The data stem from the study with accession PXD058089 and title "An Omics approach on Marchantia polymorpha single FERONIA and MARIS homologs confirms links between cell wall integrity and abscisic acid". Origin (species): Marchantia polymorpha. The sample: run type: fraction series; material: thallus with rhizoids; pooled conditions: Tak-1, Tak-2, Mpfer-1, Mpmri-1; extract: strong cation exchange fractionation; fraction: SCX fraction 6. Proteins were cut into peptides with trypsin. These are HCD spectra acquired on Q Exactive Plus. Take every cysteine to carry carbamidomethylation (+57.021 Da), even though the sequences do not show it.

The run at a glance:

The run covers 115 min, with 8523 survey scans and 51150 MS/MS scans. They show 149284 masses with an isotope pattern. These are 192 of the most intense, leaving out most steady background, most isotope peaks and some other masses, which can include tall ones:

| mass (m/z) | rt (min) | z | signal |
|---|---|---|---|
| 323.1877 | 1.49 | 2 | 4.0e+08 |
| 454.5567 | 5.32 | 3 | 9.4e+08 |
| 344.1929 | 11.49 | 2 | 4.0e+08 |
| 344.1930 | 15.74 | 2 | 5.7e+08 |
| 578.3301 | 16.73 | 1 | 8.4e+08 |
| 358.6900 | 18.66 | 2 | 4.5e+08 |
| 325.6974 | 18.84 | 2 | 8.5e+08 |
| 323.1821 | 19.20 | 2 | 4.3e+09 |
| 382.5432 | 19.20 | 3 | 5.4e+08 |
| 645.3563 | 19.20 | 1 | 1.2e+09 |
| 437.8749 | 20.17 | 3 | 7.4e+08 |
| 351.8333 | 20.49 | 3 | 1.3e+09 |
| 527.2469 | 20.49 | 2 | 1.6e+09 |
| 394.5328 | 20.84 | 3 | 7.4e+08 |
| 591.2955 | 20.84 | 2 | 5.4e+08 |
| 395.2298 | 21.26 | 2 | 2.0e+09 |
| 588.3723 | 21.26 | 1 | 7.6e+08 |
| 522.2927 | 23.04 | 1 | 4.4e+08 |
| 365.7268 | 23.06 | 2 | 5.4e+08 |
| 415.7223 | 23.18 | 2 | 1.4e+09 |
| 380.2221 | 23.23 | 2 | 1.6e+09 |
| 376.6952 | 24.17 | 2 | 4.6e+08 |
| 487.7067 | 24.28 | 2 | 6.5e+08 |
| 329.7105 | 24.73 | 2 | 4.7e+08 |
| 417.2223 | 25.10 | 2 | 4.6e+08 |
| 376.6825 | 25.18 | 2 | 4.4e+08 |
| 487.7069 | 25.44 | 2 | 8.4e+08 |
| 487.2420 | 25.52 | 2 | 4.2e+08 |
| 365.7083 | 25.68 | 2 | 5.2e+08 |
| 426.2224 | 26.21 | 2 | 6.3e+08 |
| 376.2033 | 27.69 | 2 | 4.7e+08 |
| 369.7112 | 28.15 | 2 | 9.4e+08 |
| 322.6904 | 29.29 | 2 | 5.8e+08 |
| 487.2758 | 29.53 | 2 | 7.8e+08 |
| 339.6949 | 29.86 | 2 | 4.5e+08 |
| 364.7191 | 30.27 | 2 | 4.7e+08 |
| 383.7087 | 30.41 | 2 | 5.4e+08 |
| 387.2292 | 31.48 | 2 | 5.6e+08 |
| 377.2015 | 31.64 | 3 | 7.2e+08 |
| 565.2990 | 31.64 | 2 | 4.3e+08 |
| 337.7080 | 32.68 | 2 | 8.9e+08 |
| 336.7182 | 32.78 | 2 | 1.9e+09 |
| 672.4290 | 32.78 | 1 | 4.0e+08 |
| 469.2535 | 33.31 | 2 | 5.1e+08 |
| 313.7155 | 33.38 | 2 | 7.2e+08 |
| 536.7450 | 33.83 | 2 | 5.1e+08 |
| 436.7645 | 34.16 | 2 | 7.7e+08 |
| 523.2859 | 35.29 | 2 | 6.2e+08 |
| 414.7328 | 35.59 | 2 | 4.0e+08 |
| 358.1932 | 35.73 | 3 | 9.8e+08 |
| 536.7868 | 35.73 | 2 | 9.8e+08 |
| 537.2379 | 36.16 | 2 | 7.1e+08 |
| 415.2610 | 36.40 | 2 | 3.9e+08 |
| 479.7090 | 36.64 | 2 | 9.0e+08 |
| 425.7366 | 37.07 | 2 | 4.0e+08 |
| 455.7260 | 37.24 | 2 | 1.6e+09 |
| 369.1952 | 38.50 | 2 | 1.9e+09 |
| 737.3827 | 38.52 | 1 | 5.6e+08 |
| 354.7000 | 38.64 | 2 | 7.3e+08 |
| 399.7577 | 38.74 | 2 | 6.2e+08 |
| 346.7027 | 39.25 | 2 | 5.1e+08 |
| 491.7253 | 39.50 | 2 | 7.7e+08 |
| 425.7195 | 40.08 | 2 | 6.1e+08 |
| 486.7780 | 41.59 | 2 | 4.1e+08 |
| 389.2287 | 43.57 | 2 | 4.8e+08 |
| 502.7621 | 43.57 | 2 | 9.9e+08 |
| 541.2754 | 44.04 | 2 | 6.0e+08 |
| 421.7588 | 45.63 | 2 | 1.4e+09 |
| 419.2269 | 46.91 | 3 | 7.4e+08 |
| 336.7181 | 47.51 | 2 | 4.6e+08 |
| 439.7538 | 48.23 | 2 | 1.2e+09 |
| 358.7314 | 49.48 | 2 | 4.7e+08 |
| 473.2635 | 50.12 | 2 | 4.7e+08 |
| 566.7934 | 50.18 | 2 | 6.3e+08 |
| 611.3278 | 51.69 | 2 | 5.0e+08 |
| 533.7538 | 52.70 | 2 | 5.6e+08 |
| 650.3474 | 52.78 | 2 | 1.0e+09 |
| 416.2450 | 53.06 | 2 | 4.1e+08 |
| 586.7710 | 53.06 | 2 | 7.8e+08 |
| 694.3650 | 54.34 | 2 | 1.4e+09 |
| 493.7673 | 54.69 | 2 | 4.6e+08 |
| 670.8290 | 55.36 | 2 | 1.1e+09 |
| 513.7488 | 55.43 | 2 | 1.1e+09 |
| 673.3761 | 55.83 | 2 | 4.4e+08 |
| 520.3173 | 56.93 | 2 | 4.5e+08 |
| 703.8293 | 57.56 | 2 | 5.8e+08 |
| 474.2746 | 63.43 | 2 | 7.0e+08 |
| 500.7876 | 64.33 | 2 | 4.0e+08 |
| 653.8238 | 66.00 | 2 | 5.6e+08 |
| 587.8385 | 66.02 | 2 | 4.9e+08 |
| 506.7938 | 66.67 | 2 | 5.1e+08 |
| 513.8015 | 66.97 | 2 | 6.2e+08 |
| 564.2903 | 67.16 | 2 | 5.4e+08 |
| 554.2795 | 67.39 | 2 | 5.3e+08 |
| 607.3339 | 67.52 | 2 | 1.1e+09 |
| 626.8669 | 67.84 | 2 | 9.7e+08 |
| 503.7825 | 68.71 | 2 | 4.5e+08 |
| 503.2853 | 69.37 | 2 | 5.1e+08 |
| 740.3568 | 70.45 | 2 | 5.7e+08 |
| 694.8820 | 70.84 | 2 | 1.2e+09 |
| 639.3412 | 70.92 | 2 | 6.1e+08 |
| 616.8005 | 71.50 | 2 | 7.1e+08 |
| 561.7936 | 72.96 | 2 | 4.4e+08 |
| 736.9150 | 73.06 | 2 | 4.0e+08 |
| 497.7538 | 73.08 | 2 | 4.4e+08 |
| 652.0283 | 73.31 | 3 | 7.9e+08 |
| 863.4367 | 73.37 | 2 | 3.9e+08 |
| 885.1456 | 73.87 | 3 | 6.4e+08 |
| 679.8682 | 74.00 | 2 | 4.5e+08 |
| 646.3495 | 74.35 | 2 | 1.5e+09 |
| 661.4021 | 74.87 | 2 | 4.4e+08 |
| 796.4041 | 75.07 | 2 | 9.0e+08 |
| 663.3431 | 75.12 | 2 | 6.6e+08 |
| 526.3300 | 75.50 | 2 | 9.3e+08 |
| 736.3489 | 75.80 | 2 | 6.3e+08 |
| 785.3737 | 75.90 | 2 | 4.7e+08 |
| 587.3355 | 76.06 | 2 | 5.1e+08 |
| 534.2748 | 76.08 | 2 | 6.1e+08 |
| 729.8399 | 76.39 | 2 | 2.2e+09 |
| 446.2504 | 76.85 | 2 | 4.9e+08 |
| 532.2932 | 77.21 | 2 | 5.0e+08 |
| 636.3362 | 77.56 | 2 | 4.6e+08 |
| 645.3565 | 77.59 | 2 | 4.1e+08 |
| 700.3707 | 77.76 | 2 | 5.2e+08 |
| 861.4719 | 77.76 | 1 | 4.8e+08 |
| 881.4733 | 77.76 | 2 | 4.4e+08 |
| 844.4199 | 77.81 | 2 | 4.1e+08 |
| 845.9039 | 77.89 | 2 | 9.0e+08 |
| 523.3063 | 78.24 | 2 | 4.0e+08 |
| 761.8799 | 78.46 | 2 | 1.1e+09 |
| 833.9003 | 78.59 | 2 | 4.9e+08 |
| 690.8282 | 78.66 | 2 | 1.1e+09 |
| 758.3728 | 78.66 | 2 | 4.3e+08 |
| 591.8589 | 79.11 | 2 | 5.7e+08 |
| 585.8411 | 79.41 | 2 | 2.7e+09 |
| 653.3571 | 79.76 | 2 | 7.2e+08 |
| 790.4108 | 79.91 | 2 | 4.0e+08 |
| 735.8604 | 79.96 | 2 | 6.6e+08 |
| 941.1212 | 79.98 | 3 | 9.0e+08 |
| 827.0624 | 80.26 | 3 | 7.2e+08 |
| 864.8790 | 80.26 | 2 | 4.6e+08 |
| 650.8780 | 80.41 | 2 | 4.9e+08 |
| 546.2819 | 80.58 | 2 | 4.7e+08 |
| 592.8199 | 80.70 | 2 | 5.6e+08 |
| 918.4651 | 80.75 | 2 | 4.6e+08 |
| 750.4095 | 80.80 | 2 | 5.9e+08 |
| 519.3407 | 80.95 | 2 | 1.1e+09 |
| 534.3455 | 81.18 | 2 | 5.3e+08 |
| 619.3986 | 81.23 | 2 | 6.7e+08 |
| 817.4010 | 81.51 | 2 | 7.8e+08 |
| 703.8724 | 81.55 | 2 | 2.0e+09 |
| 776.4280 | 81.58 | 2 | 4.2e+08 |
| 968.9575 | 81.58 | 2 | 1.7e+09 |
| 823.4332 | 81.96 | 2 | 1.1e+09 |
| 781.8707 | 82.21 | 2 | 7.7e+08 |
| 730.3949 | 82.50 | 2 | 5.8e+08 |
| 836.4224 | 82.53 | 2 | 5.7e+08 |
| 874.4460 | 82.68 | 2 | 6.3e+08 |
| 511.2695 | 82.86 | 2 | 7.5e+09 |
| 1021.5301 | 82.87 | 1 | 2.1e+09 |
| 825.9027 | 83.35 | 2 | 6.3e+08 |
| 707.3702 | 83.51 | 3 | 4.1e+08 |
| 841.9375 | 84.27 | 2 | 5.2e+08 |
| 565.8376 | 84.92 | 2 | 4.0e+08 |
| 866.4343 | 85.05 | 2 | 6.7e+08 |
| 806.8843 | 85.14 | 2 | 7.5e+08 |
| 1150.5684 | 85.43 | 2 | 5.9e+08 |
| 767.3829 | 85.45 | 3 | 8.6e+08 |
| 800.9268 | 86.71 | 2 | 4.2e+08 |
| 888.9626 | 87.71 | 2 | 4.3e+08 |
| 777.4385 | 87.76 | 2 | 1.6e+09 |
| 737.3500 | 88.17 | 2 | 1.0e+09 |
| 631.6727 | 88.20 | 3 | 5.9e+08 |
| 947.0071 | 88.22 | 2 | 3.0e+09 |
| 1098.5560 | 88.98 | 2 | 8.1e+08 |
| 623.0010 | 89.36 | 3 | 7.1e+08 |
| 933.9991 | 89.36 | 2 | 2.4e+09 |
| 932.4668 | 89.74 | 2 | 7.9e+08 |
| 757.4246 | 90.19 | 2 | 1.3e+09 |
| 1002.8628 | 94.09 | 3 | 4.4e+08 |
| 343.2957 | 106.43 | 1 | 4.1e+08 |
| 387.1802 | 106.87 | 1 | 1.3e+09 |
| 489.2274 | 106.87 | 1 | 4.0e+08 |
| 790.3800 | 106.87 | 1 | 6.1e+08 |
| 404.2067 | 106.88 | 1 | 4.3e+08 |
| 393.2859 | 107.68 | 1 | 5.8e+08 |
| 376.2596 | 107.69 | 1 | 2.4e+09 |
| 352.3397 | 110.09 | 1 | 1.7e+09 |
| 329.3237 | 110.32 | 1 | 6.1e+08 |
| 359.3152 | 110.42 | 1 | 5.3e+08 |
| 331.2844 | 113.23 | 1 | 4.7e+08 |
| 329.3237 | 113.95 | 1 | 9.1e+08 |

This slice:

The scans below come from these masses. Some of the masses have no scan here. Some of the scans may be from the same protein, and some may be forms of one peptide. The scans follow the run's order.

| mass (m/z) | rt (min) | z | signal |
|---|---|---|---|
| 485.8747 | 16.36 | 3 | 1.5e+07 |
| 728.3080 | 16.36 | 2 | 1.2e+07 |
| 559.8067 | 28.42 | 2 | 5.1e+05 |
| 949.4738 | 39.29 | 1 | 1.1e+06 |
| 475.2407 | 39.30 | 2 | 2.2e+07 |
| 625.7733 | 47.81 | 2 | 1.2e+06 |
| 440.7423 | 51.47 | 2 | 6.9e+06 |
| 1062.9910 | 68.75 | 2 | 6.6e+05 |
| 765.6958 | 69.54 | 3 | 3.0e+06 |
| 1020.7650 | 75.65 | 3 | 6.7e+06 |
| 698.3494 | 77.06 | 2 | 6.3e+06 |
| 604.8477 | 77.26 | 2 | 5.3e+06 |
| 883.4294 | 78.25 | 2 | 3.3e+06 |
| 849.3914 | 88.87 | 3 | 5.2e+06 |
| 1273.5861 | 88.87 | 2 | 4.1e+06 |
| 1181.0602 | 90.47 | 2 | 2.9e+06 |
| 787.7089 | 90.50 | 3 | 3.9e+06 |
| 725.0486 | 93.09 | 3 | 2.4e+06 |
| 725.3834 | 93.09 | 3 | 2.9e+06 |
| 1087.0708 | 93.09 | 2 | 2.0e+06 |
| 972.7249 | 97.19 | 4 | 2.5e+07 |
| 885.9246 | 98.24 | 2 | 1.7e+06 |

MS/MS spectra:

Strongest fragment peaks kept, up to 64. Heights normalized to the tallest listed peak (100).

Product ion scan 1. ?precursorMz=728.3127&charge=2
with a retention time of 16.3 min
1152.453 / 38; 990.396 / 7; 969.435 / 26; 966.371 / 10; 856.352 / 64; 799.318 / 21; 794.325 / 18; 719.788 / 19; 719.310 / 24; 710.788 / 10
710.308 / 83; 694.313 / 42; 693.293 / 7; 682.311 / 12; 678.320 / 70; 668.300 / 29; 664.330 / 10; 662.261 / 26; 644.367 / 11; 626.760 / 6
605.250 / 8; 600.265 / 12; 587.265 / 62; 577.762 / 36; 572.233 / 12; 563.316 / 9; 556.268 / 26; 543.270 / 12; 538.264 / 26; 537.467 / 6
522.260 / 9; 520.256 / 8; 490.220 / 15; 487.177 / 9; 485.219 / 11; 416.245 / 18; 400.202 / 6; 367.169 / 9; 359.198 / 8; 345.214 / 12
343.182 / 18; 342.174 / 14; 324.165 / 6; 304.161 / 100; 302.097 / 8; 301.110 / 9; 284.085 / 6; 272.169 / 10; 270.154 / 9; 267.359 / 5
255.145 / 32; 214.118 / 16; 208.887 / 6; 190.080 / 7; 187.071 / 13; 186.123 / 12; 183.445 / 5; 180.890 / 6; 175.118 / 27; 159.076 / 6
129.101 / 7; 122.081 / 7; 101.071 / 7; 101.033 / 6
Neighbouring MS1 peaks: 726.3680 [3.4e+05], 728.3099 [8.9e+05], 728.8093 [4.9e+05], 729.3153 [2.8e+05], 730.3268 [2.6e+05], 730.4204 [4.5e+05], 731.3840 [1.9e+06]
Rank 1: GEDGQLGHGDADER
Confidence in the match: 90%
What each peak is: Imm-Q (101.07) | a2 (159.08) | y1 (175.12) | b2 (187.07) | b3-H2O (284.09) | internal DGQ (301.11) | b3 (302.10) | y2 (304.16) | y9(2+) (485.22) | b5 (487.18) | y4 (490.22) | y11(2+) (577.76) | b6 (600.27) | y5 (605.25) | y12-NH3(2+) (626.76) | precursor-NH3(2+) (719.79) | y8 (856.35) | y9 (969.44) | b12 (1152.45)

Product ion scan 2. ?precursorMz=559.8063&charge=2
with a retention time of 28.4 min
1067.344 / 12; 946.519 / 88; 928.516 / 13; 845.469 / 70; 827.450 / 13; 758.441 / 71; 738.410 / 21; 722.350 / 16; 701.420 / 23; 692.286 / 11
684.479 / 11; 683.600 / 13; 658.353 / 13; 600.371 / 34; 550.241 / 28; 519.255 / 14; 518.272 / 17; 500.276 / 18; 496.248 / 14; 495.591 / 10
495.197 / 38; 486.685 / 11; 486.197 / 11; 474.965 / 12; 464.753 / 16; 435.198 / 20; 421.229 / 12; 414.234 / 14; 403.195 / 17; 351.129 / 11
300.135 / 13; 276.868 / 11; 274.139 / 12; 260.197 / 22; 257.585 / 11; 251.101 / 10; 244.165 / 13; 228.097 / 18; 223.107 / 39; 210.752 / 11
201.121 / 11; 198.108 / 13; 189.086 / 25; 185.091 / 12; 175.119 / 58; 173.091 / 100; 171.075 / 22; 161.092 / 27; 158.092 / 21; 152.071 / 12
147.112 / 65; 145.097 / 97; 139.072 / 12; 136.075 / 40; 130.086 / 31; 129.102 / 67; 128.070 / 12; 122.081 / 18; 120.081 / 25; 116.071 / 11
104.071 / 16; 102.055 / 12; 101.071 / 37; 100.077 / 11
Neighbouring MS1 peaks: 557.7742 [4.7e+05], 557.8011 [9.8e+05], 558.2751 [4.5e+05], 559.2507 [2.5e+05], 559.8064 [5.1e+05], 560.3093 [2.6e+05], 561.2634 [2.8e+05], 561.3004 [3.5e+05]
Rank 1: TATSGTGPSVIK
Confidence in the match: 99%
What each peak is: y1-H2O (129.10) | y1-NH3 (130.09) | a2 (145.10) | y1 (147.11) | internal TS-CO (161.09) | internal TS-H2O (171.08) | b2 (173.09) | internal PS (185.09) | internal TS (189.09) | y2 (260.20) | b3 (274.14) | y9-H2O(2+) (414.23) | y10-H2O(2+) (464.75) | y11-H2O(2+) (500.28) | y6 (600.37) | y7 (701.42) | y8 (758.44) | y9 (845.47) | y10-H2O (928.52) | y10 (946.52)

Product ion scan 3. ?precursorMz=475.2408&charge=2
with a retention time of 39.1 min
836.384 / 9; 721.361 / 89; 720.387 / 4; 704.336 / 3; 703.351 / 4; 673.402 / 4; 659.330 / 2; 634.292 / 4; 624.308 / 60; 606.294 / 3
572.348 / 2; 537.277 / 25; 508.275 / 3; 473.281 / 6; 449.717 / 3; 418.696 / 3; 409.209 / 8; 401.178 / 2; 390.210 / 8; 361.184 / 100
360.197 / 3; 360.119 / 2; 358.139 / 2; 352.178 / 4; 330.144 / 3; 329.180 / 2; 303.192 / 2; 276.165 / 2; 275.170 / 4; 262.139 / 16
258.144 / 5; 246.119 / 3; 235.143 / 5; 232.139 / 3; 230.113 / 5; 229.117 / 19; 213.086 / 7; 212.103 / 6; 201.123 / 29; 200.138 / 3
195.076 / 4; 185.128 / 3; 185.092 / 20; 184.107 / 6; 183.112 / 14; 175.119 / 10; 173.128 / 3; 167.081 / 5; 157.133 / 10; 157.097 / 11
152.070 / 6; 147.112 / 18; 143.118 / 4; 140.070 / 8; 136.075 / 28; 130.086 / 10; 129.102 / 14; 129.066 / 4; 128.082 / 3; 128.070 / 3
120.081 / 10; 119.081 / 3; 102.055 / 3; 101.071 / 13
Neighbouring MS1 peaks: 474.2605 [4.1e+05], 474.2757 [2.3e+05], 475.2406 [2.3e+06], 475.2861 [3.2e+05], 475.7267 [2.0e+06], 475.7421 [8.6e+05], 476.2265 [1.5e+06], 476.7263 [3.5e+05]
Rank 1: IDPSFNTR
Confidence in the match: 99%
What each peak is: Imm-F (120.08) | internal PS-CO (157.10) | internal PS-H2O (167.08) | y1 (175.12) | internal PS (185.09) | a2 (201.12) | internal DP (213.09) | b2 (229.12) | y2 (276.17) | y6-H2O(2+) (352.18) | y6(2+) (361.18) | y3 (390.21) | y7(2+) (418.70) | y4 (537.28) | y5-H2O (606.29) | y5 (624.31) | y6-H2O (703.35) | y6-NH3 (704.34) | y6 (721.36) | y7 (836.38)

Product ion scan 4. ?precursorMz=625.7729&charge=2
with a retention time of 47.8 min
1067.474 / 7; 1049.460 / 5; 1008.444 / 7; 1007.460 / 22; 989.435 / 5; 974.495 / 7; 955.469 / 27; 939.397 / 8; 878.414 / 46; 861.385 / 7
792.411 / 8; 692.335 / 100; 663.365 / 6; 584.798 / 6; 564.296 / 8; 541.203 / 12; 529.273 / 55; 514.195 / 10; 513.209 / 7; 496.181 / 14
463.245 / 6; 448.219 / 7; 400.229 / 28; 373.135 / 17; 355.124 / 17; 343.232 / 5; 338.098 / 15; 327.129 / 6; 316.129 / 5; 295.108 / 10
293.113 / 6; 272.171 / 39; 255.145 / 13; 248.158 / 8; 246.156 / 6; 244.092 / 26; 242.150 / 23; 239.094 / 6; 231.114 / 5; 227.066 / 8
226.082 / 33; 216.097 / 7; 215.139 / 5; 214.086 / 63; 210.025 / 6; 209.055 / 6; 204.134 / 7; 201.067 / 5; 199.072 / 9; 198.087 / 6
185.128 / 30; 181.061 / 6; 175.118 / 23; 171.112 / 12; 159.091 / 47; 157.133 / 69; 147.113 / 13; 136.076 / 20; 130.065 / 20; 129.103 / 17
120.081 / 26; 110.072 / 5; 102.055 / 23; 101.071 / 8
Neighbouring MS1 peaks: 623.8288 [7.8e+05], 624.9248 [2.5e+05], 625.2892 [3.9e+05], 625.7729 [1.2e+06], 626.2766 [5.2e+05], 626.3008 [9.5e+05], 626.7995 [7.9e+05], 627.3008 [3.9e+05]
Rank 1: ENEWYEQPR
Confidence in the match: 99%
What each peak is: Imm-Q (101.07) | a1 (102.06) | Imm-Y (136.08) | Imm-W (159.09) | y1 (175.12) | a2 (216.10) | b2-H2O (226.08) | b2-NH3 (227.07) | b2 (244.09) | y2-NH3 (255.15) | y2 (272.17) | internal YE (293.11) | internal EW (316.13) | b3-H2O (355.12) | b3 (373.14) | y3 (400.23) | y4 (529.27) | b4-H2O (541.20) | y5 (692.34) | y6-NH3 (861.39) | y6 (878.41) | y7 (1007.46)

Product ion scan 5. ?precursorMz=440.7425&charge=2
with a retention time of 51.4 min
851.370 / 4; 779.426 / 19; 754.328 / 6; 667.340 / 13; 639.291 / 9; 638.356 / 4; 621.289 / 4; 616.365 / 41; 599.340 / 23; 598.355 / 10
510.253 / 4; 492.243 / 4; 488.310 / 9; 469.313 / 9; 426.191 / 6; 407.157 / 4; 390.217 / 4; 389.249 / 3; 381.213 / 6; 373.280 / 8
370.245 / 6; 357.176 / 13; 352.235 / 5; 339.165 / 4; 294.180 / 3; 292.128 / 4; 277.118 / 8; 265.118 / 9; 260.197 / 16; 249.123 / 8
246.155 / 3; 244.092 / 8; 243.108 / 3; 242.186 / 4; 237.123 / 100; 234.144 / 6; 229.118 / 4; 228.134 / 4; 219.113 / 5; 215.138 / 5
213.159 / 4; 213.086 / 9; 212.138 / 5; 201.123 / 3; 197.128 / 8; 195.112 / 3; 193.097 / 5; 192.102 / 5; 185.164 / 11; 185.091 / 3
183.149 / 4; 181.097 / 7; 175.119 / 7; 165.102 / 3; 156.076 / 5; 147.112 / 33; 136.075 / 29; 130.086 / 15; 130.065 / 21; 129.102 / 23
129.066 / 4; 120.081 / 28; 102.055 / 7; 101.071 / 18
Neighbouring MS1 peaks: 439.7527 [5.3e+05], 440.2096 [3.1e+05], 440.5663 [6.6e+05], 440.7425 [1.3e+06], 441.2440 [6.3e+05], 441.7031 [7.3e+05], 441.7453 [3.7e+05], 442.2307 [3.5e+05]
Rank 1: TYQDLLK
Confidence in the match: 99%
What each peak is: Imm-Q (101.07) | y1-H2O (129.10) | y1-NH3 (130.09) | Imm-Y (136.08) | y1 (147.11) | internal DL-CO (201.12) | internal DL (229.12) | a2 (237.12) | y2-H2O (242.19) | internal QD (244.09) | y2 (260.20) | b2 (265.12) | internal YQ (292.13) | internal QDL (357.18) | y3 (373.28) | y6-H2O(2+) (381.21) | y6(2+) (390.22) | internal YQD (407.16) | y4 (488.31) | y5-H2O (598.36) | y5-NH3 (599.34) | y5 (616.37) | b5 (621.29) | y6 (779.43)

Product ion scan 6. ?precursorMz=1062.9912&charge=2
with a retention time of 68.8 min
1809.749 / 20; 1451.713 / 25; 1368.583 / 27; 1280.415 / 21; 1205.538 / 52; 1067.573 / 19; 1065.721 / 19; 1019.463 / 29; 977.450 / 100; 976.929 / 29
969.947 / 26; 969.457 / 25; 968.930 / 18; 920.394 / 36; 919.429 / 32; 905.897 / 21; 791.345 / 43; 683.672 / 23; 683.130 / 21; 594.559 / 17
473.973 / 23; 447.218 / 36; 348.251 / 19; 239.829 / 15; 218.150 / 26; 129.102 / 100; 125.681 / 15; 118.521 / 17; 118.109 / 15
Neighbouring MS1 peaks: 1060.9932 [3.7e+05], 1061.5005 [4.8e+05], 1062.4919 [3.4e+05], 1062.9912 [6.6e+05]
Rank 1: ADKPACLYWVETQDGGDAK with an M+1 precursor
Confidence in the match: 90%
What each peak is: y1-H2O (129.10) | y2 (218.15) | y5 (447.22) | y8 (791.35) | b8 (919.43) | y9 (920.39) | y17(2+) (969.46) | y10 (1019.46) | y11 (1205.54) | y12 (1368.58)

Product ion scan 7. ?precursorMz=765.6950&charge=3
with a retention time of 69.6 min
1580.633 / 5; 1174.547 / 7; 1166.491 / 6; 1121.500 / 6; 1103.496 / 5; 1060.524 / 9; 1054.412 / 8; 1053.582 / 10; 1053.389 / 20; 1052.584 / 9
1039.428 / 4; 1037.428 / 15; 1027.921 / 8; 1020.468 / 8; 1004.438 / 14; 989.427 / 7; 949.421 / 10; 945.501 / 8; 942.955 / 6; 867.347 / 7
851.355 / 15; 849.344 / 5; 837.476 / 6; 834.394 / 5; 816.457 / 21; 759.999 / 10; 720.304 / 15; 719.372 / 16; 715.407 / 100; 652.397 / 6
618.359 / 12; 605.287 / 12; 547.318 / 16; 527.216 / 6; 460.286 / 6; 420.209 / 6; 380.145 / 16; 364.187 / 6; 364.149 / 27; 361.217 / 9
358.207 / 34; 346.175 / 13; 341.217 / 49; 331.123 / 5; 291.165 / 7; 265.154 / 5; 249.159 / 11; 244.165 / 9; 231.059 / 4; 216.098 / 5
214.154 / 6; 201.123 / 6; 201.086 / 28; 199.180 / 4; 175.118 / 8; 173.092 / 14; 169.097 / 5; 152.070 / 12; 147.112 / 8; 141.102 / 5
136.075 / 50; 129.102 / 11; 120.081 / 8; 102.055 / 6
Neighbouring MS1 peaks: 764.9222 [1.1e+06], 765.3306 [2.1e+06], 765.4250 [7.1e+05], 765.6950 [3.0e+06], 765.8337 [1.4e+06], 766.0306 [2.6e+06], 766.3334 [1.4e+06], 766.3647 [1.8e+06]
Rank 1: no confident match
Some peaks fit a peptide that may have been co-isolated: KQDSFLNDATNDETPASVVSR, 3+, precursor 765.37. Ions: y1 (175.12) | y3 (361.22) | y4 (460.29) | y5 (547.32) | y6 (618.36) | y7 (715.41) | b6 (719.37) | y8 (816.46) | y9 (945.50) | y10 (1060.52)

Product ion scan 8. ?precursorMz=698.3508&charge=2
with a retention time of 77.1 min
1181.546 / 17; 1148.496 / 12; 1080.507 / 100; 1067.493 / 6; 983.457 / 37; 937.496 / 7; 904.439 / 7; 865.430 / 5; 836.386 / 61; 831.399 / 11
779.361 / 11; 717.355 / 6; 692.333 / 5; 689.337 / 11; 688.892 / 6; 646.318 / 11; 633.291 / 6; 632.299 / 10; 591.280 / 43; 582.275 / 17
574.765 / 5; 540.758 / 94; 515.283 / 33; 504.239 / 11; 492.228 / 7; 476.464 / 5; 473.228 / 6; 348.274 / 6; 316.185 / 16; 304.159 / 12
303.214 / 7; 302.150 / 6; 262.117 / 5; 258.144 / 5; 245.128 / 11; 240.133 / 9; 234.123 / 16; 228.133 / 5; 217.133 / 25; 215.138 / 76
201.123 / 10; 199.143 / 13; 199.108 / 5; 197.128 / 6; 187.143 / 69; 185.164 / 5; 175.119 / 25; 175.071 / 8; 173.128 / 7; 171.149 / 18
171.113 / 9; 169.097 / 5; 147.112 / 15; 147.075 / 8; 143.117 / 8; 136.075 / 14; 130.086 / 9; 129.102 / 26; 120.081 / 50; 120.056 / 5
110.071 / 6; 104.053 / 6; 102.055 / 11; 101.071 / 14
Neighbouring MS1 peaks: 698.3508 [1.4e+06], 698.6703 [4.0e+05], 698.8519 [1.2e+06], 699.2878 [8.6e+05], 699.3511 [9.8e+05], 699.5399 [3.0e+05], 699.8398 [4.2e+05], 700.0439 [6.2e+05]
Rank 1: TLTPFGFQAEER
Confidence in the match: 99%
What each peak is: Imm-Q (101.07) | Imm-E (102.06) | Imm-F (120.08) | internal TP-CO (171.11) | y1 (175.12) | a2 (187.14) | b2-H2O (197.13) | internal TP (199.11) | b2 (215.14) | internal PF-CO (217.13) | internal PF (245.13) | internal PFG (302.15) | y2 (304.16) | b3 (316.19) | y8(2+) (492.23) | y4 (504.24) | y9(2+) (540.76) | y10-H2O(2+) (582.28) | y10(2+) (591.28) | y5 (632.30) | precursor-H2O(2+) (689.34) | y6 (779.36) | y7 (836.39) | y8 (983.46) | y9 (1080.51) | y10 (1181.55)

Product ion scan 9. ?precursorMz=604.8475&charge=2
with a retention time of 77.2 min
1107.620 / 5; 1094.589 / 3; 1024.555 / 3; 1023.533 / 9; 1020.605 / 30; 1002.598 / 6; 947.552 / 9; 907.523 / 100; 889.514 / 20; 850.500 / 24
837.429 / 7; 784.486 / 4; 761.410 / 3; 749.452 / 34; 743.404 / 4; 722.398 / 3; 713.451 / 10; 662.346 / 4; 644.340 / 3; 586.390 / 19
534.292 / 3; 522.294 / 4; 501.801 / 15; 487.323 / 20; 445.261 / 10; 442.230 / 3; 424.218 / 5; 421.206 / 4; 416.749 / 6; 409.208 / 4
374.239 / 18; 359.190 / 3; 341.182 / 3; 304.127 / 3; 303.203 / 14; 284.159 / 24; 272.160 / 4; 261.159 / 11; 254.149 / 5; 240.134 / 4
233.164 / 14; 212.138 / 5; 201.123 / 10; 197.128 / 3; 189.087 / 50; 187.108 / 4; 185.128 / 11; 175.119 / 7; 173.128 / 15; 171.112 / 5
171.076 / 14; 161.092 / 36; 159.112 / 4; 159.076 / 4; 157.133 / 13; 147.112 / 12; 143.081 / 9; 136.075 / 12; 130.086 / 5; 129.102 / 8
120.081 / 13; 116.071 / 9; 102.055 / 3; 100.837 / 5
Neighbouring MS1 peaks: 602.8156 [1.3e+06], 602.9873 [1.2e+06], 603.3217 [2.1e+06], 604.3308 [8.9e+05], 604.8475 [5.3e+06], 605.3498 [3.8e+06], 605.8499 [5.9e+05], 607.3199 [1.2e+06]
Rank 1: TSLGTYVLAGVK
Confidence in the match: 99%
What each peak is: y1-H2O (129.10) | y1-NH3 (130.09) | Imm-Y (136.08) | y1 (147.11) | internal LA-CO (157.13) | internal GT (159.08) | a2 (161.09) | b2-H2O (171.08) | internal LG (171.11) | internal SL-CO (173.13) | internal LA (185.13) | b2 (189.09) | internal SL (201.12) | internal LGT-H2O (254.15) | internal LGT (272.16) | b3-H2O (284.16) | y3 (303.20) | b4-H2O (341.18) | b4 (359.19) | y4 (374.24) | y8-H2O(2+) (416.75) | internal GTYV (421.21) | b5-H2O (442.23) | y9-H2O(2+) (445.26) | y5 (487.32) | y10-H2O(2+) (501.80) | y6 (586.39) | y7 (749.45) | y8 (850.50) | y9-H2O (889.51) | y9 (907.52) | y10-H2O (1002.60) | y10 (1020.61)

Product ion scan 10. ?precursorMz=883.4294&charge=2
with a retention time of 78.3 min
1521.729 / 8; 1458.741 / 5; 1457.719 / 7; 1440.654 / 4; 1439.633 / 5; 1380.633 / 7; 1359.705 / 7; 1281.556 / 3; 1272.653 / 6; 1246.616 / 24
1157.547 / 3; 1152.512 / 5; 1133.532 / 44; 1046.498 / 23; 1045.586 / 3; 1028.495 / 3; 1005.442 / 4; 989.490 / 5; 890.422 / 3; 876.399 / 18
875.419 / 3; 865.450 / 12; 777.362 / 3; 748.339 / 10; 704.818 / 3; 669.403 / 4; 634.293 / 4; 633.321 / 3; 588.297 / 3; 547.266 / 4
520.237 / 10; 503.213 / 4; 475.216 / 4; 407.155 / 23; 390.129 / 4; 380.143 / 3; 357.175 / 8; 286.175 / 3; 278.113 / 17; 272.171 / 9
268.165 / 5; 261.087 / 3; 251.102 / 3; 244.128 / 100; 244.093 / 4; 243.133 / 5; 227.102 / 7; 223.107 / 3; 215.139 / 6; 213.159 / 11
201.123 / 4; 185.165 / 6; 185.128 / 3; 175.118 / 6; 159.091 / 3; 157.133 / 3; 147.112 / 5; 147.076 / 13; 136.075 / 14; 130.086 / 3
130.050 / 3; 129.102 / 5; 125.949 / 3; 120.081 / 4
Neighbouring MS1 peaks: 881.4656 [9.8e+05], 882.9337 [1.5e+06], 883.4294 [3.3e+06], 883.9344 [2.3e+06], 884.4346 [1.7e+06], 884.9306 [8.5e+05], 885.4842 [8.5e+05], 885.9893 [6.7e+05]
Rank 1: YNELLSGLQNSGSMPR
Confidence in the match: 99%
What each peak is: Imm-Y (136.08) | y1 (175.12) | internal LS (201.12) | internal EL-CO (215.14) | internal EL (243.13) | internal NE (244.09) | b2-NH3 (261.09) | y2 (272.17) | b2 (278.11) | internal NEL (357.18) | b3-NH3 (390.13) | b3 (407.16) | b4-NH3 (503.21) | b4 (520.24) | y5 (547.27) | b5 (633.32) | y6 (634.29) | y7 (748.34) | y8 (876.40) | y9 (989.49) | y10-H2O (1028.50) | y10 (1046.50) | y11 (1133.53) | y12 (1246.62) | y13 (1359.71)

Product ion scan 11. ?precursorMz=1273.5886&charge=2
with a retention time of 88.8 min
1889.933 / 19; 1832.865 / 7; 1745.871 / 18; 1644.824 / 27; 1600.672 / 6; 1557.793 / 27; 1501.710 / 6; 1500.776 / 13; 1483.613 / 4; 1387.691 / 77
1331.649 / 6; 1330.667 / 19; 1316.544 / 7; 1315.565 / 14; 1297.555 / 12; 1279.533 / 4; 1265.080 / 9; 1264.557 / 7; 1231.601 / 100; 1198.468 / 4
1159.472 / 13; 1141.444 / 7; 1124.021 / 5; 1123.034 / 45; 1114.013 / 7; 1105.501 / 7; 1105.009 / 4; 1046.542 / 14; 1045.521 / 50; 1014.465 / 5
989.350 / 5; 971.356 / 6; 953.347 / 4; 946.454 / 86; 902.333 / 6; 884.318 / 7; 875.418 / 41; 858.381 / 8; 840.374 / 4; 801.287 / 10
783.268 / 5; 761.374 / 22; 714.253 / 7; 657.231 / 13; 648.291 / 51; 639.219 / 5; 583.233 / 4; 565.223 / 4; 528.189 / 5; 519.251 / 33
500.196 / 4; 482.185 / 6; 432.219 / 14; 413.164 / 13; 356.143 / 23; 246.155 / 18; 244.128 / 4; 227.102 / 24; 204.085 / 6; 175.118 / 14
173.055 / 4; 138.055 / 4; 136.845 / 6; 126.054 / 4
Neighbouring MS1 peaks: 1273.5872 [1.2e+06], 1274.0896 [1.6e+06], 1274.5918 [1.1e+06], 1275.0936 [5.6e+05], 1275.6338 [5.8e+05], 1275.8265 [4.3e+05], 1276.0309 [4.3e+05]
Rank 1: GDEPEEGSTSGLGVWVANIESGEAR
Confidence in the match: 99%
What each peak is: b2 (173.06) | y1 (175.12) | internal EP (227.10) | y2 (246.16) | internal EPE (356.14) | internal PEEG (413.16) | y4 (432.22) | a5 (500.20) | y5 (519.25) | b5 (528.19) | b6-H2O (639.22) | y6 (648.29) | b6 (657.23) | b7 (714.25) | y7 (761.37) | b8-H2O (783.27) | b8 (801.29) | y8 (875.42) | b9-H2O (884.32) | b9 (902.33) | y9 (946.45) | b10-H2O (971.36) | y10 (1045.52) | y22(2+) (1123.03) | b12 (1159.47) | y11 (1231.60) | b14-H2O (1297.56) | b14 (1315.57) | y12 (1330.67) | y13 (1387.69) | b15-H2O (1483.61) | y14 (1500.78) | y15 (1557.79) | y16 (1644.82) | y17 (1745.87) | y19 (1889.93)

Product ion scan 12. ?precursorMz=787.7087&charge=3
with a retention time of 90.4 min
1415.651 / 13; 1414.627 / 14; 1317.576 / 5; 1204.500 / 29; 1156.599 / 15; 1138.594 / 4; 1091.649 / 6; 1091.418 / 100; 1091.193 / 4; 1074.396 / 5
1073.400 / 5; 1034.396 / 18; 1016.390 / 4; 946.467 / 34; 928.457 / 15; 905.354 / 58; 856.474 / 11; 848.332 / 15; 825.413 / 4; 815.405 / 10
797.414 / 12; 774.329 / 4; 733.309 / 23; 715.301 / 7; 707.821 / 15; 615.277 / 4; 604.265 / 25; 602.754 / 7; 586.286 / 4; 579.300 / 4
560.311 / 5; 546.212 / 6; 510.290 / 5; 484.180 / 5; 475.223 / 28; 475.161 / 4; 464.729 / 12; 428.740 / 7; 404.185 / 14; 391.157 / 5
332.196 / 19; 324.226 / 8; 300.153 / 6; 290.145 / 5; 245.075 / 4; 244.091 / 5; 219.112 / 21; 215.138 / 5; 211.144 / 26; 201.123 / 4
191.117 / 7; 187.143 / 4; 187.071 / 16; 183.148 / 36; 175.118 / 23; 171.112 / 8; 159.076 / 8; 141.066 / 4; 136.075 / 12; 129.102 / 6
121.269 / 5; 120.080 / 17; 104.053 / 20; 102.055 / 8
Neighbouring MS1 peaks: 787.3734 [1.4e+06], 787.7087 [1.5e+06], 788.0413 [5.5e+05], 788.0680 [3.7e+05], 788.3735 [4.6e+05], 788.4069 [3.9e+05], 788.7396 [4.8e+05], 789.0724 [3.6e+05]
Rank 1: FAILDGPTMPIIGEGDEEANDR with an M+1 precursor
Confidence in the match: 99%
What each peak is: Imm-E (102.06) | Imm-M (104.05) | Imm-F (120.08) | internal GE-CO (159.08) | internal IG (171.11) | y1 (175.12) | internal PI-CO (183.15) | internal GE (187.07) | a2 (191.12) | internal PI (211.14) | b2 (219.11) | internal GEG (244.09) | internal DE (245.08) | y2 (290.15) | internal IGE (300.15) | internal PII (324.23) | b3 (332.20) | y3 (404.19) | y4 (475.22) | internal PIIGE (510.29) | y10(2+) (546.21) | b5 (560.31) | y11(2+) (602.75) | y5 (604.27) | y13(2+) (707.82) | y6-H2O (715.30) | y6 (733.31) | b8-H2O (797.41) | y7 (848.33) | y8 (905.35) | b9-H2O (928.46) | b9 (946.47) | y9-H2O (1016.39) | y9 (1034.40) | y10-H2O (1073.40) | y10-NH3 (1074.40) | y10 (1091.42) | b11-H2O (1138.59) | b11 (1156.60) | y11 (1204.50) | y12 (1317.58) | y13 (1414.63)

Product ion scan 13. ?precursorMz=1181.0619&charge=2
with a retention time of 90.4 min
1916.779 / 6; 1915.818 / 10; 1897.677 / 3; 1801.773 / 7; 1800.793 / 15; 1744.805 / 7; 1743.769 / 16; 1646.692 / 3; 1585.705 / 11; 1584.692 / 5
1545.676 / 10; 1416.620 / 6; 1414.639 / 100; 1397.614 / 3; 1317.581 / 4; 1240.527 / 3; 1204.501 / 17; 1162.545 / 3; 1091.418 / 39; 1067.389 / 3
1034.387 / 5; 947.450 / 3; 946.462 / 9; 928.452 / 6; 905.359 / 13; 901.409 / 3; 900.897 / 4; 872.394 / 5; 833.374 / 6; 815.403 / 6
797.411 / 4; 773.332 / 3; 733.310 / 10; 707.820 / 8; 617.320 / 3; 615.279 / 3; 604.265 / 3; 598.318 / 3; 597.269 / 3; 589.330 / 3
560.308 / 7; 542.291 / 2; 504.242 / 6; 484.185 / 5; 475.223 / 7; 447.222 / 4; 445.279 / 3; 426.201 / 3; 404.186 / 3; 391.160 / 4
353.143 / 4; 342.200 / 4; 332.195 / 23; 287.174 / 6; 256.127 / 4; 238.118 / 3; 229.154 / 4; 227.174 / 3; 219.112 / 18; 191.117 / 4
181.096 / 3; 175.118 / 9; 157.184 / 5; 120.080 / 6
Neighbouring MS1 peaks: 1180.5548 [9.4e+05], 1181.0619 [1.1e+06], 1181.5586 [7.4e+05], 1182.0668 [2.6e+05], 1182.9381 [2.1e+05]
Rank 1: FAILDGPTMPIIGEGDEEANDR with an M+1 precursor
Confidence in the match: 99%
What each peak is: Imm-F (120.08) | y1 (175.12) | a2 (191.12) | b2 (219.11) | internal IL (227.17) | internal GPT-H2O (238.12) | internal GPT (256.13) | b3 (332.20) | internal ILD (342.20) | y3 (404.19) | b4 (445.28) | y4 (475.22) | b5-H2O (542.29) | b5 (560.31) | a6 (589.33) | y5 (604.27) | b6 (617.32) | y13(2+) (707.82) | y6 (733.31) | y14(2+) (773.33) | b8-H2O (797.41) | y16(2+) (872.39) | y17(2+) (900.90) | y8 (905.36) | b9-H2O (928.45) | b9 (946.46) | y9 (1034.39) | y10 (1091.42) | y11 (1204.50) | y12 (1317.58) | y13-NH3 (1397.61) | y13 (1414.64) | y14 (1545.68) | y16 (1743.77) | y17 (1800.79) | y18 (1915.82)

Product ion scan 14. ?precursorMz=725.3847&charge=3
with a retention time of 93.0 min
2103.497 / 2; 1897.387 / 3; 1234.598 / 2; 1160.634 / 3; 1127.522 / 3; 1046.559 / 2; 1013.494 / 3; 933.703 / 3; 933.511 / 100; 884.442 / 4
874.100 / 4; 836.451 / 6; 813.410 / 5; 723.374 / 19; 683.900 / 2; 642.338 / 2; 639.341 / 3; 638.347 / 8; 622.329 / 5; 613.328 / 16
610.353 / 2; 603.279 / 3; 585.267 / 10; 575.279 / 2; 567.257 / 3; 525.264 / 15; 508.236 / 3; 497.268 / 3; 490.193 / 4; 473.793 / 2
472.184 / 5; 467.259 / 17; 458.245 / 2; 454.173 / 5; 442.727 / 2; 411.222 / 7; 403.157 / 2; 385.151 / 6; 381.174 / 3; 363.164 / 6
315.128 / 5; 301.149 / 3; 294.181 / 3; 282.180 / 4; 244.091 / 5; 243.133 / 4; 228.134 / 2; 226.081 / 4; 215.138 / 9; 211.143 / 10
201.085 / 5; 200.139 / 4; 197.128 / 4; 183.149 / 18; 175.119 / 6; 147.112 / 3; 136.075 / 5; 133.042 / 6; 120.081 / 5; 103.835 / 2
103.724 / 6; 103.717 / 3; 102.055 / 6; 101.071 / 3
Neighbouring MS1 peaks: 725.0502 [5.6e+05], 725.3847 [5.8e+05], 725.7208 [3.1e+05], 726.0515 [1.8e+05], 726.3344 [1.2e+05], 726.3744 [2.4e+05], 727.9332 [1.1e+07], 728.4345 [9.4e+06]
Rank 1: EICSLPLAENIPITFNSVR with an M+1 precursor
Confidence in the match: 99%
What each peak is: a1 (102.06) | Imm-F (120.08) | Imm-C(cam) (133.04) | y1 (175.12) | internal LP-CO (183.15) | internal NI-CO (200.14) | internal AE (201.09) | internal LP (211.14) | a2 (215.14) | internal EN-H2O (226.08) | internal NI (228.13) | b2 (243.13) | internal EN (244.09) | internal PLA (282.18) | internal NSV (301.15) | internal AEN (315.13) | internal TFN (363.16) | b3-H2O (385.15) | b3 (403.16) | internal PLAE (411.22) | y8-H2O(2+) (458.25) | y8(2+) (467.26) | b4-H2O (472.18) | b4 (490.19) | internal PLAEN (525.26) | a5 (575.28) | b5-H2O (585.27) | b5 (603.28) | y5 (622.33) | internal PLAENI (638.35) | y6 (723.37) | b7 (813.41) | y7 (836.45) | b8 (884.44) | y8 (933.51) | b9 (1013.49) | b10 (1127.52) | y10 (1160.63)

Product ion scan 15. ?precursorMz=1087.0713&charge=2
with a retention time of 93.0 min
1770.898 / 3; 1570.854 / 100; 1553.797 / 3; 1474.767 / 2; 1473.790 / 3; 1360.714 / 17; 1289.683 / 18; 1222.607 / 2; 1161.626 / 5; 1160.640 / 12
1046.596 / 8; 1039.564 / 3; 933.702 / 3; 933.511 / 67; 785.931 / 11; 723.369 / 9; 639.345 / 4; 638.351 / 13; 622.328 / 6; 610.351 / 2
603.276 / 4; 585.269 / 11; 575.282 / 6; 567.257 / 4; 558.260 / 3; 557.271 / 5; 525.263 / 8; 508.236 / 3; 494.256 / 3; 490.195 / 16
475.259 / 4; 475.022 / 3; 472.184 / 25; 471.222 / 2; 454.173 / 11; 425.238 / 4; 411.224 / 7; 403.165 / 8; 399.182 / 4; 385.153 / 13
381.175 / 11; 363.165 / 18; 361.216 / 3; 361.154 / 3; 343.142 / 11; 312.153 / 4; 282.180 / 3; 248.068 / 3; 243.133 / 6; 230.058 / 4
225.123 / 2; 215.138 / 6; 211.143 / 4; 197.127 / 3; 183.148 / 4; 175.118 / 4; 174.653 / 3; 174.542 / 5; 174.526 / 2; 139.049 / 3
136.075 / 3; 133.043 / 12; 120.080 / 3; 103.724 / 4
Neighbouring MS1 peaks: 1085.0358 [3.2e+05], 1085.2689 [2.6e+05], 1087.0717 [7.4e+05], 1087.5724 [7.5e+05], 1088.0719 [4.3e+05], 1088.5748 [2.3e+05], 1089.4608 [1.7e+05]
Rank 1: EICSLPLAENIPITFNSVR
Confidence in the match: 99%
What each peak is: Imm-F (120.08) | Imm-C(cam) (133.04) | y1 (175.12) | internal LP-CO (183.15) | internal LP (211.14) | a2 (215.14) | b2-H2O (225.12) | internal CS-H2O (230.06) | b2 (243.13) | internal CS (248.07) | internal PLA (282.18) | internal ICS-H2O (343.14) | internal ICS (361.15) | y3 (361.22) | internal TFN (363.17) | b3-H2O (385.15) | b3 (403.17) | internal PLAE (411.22) | b4-H2O (472.18) | y4 (475.26) | b4 (490.20) | internal PLAEN (525.26) | a5 (575.28) | b5-H2O (585.27) | b5 (603.28) | y5 (622.33) | internal PLAENI (638.35) | y6 (723.37) | y14(2+) (785.93) | y8 (933.51) | y9 (1046.60) | y10 (1160.64) | b11-H2O (1222.61) | y11 (1289.68) | y12 (1360.71) | y13 (1473.79) | y14 (1570.85)

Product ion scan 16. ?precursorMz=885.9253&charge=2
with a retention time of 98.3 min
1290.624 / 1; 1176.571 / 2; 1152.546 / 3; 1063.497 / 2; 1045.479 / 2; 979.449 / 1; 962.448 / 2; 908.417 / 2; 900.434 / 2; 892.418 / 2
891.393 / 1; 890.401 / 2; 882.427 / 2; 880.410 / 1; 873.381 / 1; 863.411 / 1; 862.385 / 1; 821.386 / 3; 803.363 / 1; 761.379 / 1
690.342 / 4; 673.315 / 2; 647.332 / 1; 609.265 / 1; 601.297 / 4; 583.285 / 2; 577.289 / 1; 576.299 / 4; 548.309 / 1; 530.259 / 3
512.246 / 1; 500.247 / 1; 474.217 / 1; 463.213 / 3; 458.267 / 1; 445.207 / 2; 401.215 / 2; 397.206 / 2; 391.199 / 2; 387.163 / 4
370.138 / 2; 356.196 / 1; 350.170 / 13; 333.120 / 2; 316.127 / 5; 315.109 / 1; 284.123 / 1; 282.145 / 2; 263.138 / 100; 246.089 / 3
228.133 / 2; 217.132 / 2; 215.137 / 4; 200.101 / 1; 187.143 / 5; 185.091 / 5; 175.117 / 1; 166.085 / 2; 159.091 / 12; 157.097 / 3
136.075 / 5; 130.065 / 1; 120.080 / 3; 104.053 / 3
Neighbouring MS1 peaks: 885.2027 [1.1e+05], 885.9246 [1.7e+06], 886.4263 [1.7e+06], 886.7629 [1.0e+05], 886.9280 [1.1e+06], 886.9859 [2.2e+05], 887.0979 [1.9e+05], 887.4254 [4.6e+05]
Rank 1: TLWEAPTTYINMSPF
Confidence in the match: 99%
What each peak is: Imm-M (104.05) | Imm-F (120.08) | Imm-Y (136.08) | internal SP-CO (157.10) | Imm-W (159.09) | y1 (166.09) | internal SP (185.09) | a2 (187.14) | b2 (215.14) | internal IN (228.13) | internal NM (246.09) | y2 (263.14) | internal NMS-H2O (315.11) | internal WE (316.13) | internal NMS (333.12) | y3 (350.17) | internal WEA (387.16) | b3 (401.22) | internal PTTY (463.21) | internal LWEA (500.25) | b4-H2O (512.25) | b4 (530.26) | internal PTTYI (576.30) | b5-H2O (583.29) | b5 (601.30) | internal PTTYIN (690.34) | b8-H2O (882.43) | b8 (900.43) | b9-H2O (1045.48) | b9 (1063.50) | y10-H2O (1152.55) | b10 (1176.57) | b11 (1290.62)

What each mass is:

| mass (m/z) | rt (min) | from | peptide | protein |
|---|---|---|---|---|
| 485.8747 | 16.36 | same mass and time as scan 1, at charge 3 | GEDGQLGHGDADER | RCC1-like domain-containing protein (A0A2R6XCI8) |
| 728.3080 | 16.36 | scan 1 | GEDGQLGHGDADER | RCC1-like domain-containing protein (A0A2R6XCI8) |
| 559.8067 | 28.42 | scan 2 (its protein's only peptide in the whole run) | TATSGTGPSVIK | Cytochrome c oxidase subunit 5C (A0AAF6AVC9) (rests on one peptide) |
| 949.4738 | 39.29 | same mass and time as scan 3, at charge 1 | IDPSFNTR | Probable glutamyl endopeptidase, chloroplastic (A0AAF6BIF1) |
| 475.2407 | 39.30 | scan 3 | IDPSFNTR | Probable glutamyl endopeptidase, chloroplastic (A0AAF6BIF1) |
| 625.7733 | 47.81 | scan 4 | ENEWYEQPR | 4-(cytidine 5'-diphospho)-2-C-methyl-D-erythritol kinase (A0AAF6AQS3) |
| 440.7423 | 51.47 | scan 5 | TYQDLLK | Probable glutamyl endopeptidase, chloroplastic (A0AAF6BIF1) |
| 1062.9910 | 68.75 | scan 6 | ADKPACLYWVETQDGGDAK with an M+1 precursor | Probable glutamyl endopeptidase, chloroplastic (A0AAF6BIF1) |
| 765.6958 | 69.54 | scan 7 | unlabelled | - |
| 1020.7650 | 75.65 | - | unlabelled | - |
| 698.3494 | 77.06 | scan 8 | TLTPFGFQAEER | Probable glutamyl endopeptidase, chloroplastic (A0AAF6BIF1) |
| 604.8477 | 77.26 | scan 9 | TSLGTYVLAGVK | Probable glutamyl endopeptidase, chloroplastic (A0AAF6BIF1) |
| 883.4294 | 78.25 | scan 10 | YNELLSGLQNSGSMPR | 4-(cytidine 5'-diphospho)-2-C-methyl-D-erythritol kinase (A0AAF6AQS3) |
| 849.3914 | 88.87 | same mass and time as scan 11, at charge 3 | GDEPEEGSTSGLGVWVANIESGEAR | Probable glutamyl endopeptidase, chloroplastic (A0AAF6BIF1) |
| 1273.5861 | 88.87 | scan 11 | GDEPEEGSTSGLGVWVANIESGEAR | Probable glutamyl endopeptidase, chloroplastic (A0AAF6BIF1) |
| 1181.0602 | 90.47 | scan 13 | FAILDGPTMPIIGEGDEEANDR with an M+1 precursor | Probable glutamyl endopeptidase, chloroplastic (A0AAF6BIF1) |
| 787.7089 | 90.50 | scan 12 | FAILDGPTMPIIGEGDEEANDR with an M+1 precursor | Probable glutamyl endopeptidase, chloroplastic (A0AAF6BIF1) |
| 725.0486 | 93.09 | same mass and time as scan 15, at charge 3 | EICSLPLAENIPITFNSVR | Probable glutamyl endopeptidase, chloroplastic (A0AAF6BIF1) |
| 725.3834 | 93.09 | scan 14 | EICSLPLAENIPITFNSVR with an M+1 precursor | Probable glutamyl endopeptidase, chloroplastic (A0AAF6BIF1) |
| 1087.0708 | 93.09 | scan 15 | EICSLPLAENIPITFNSVR | Probable glutamyl endopeptidase, chloroplastic (A0AAF6BIF1) |
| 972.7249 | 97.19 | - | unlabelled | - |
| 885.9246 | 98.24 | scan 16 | TLWEAPTTYINMSPF | Probable glutamyl endopeptidase, chloroplastic (A0AAF6BIF1) |

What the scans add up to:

- Scans 3, 5, 6, 8, 9, 11, 12, 13, 14, 15 and 16: 9 peptides of Probable glutamyl endopeptidase, chloroplastic (Mp_5g14730, A0AAF6BIF1). These scans cover residues 167-174, 227-251, 313-319, 399-417, 427-445, 537-548, 731-752 and 815-841 of its 972 residues.
- Scans 4 and 10: 2 peptides of 4-(cytidine 5'-diphospho)-2-C-methyl-D-erythritol kinase (Mp_1g16290, A0AAF6AQS3). These scans cover residues 97-112 and 400-408 of its 415 residues.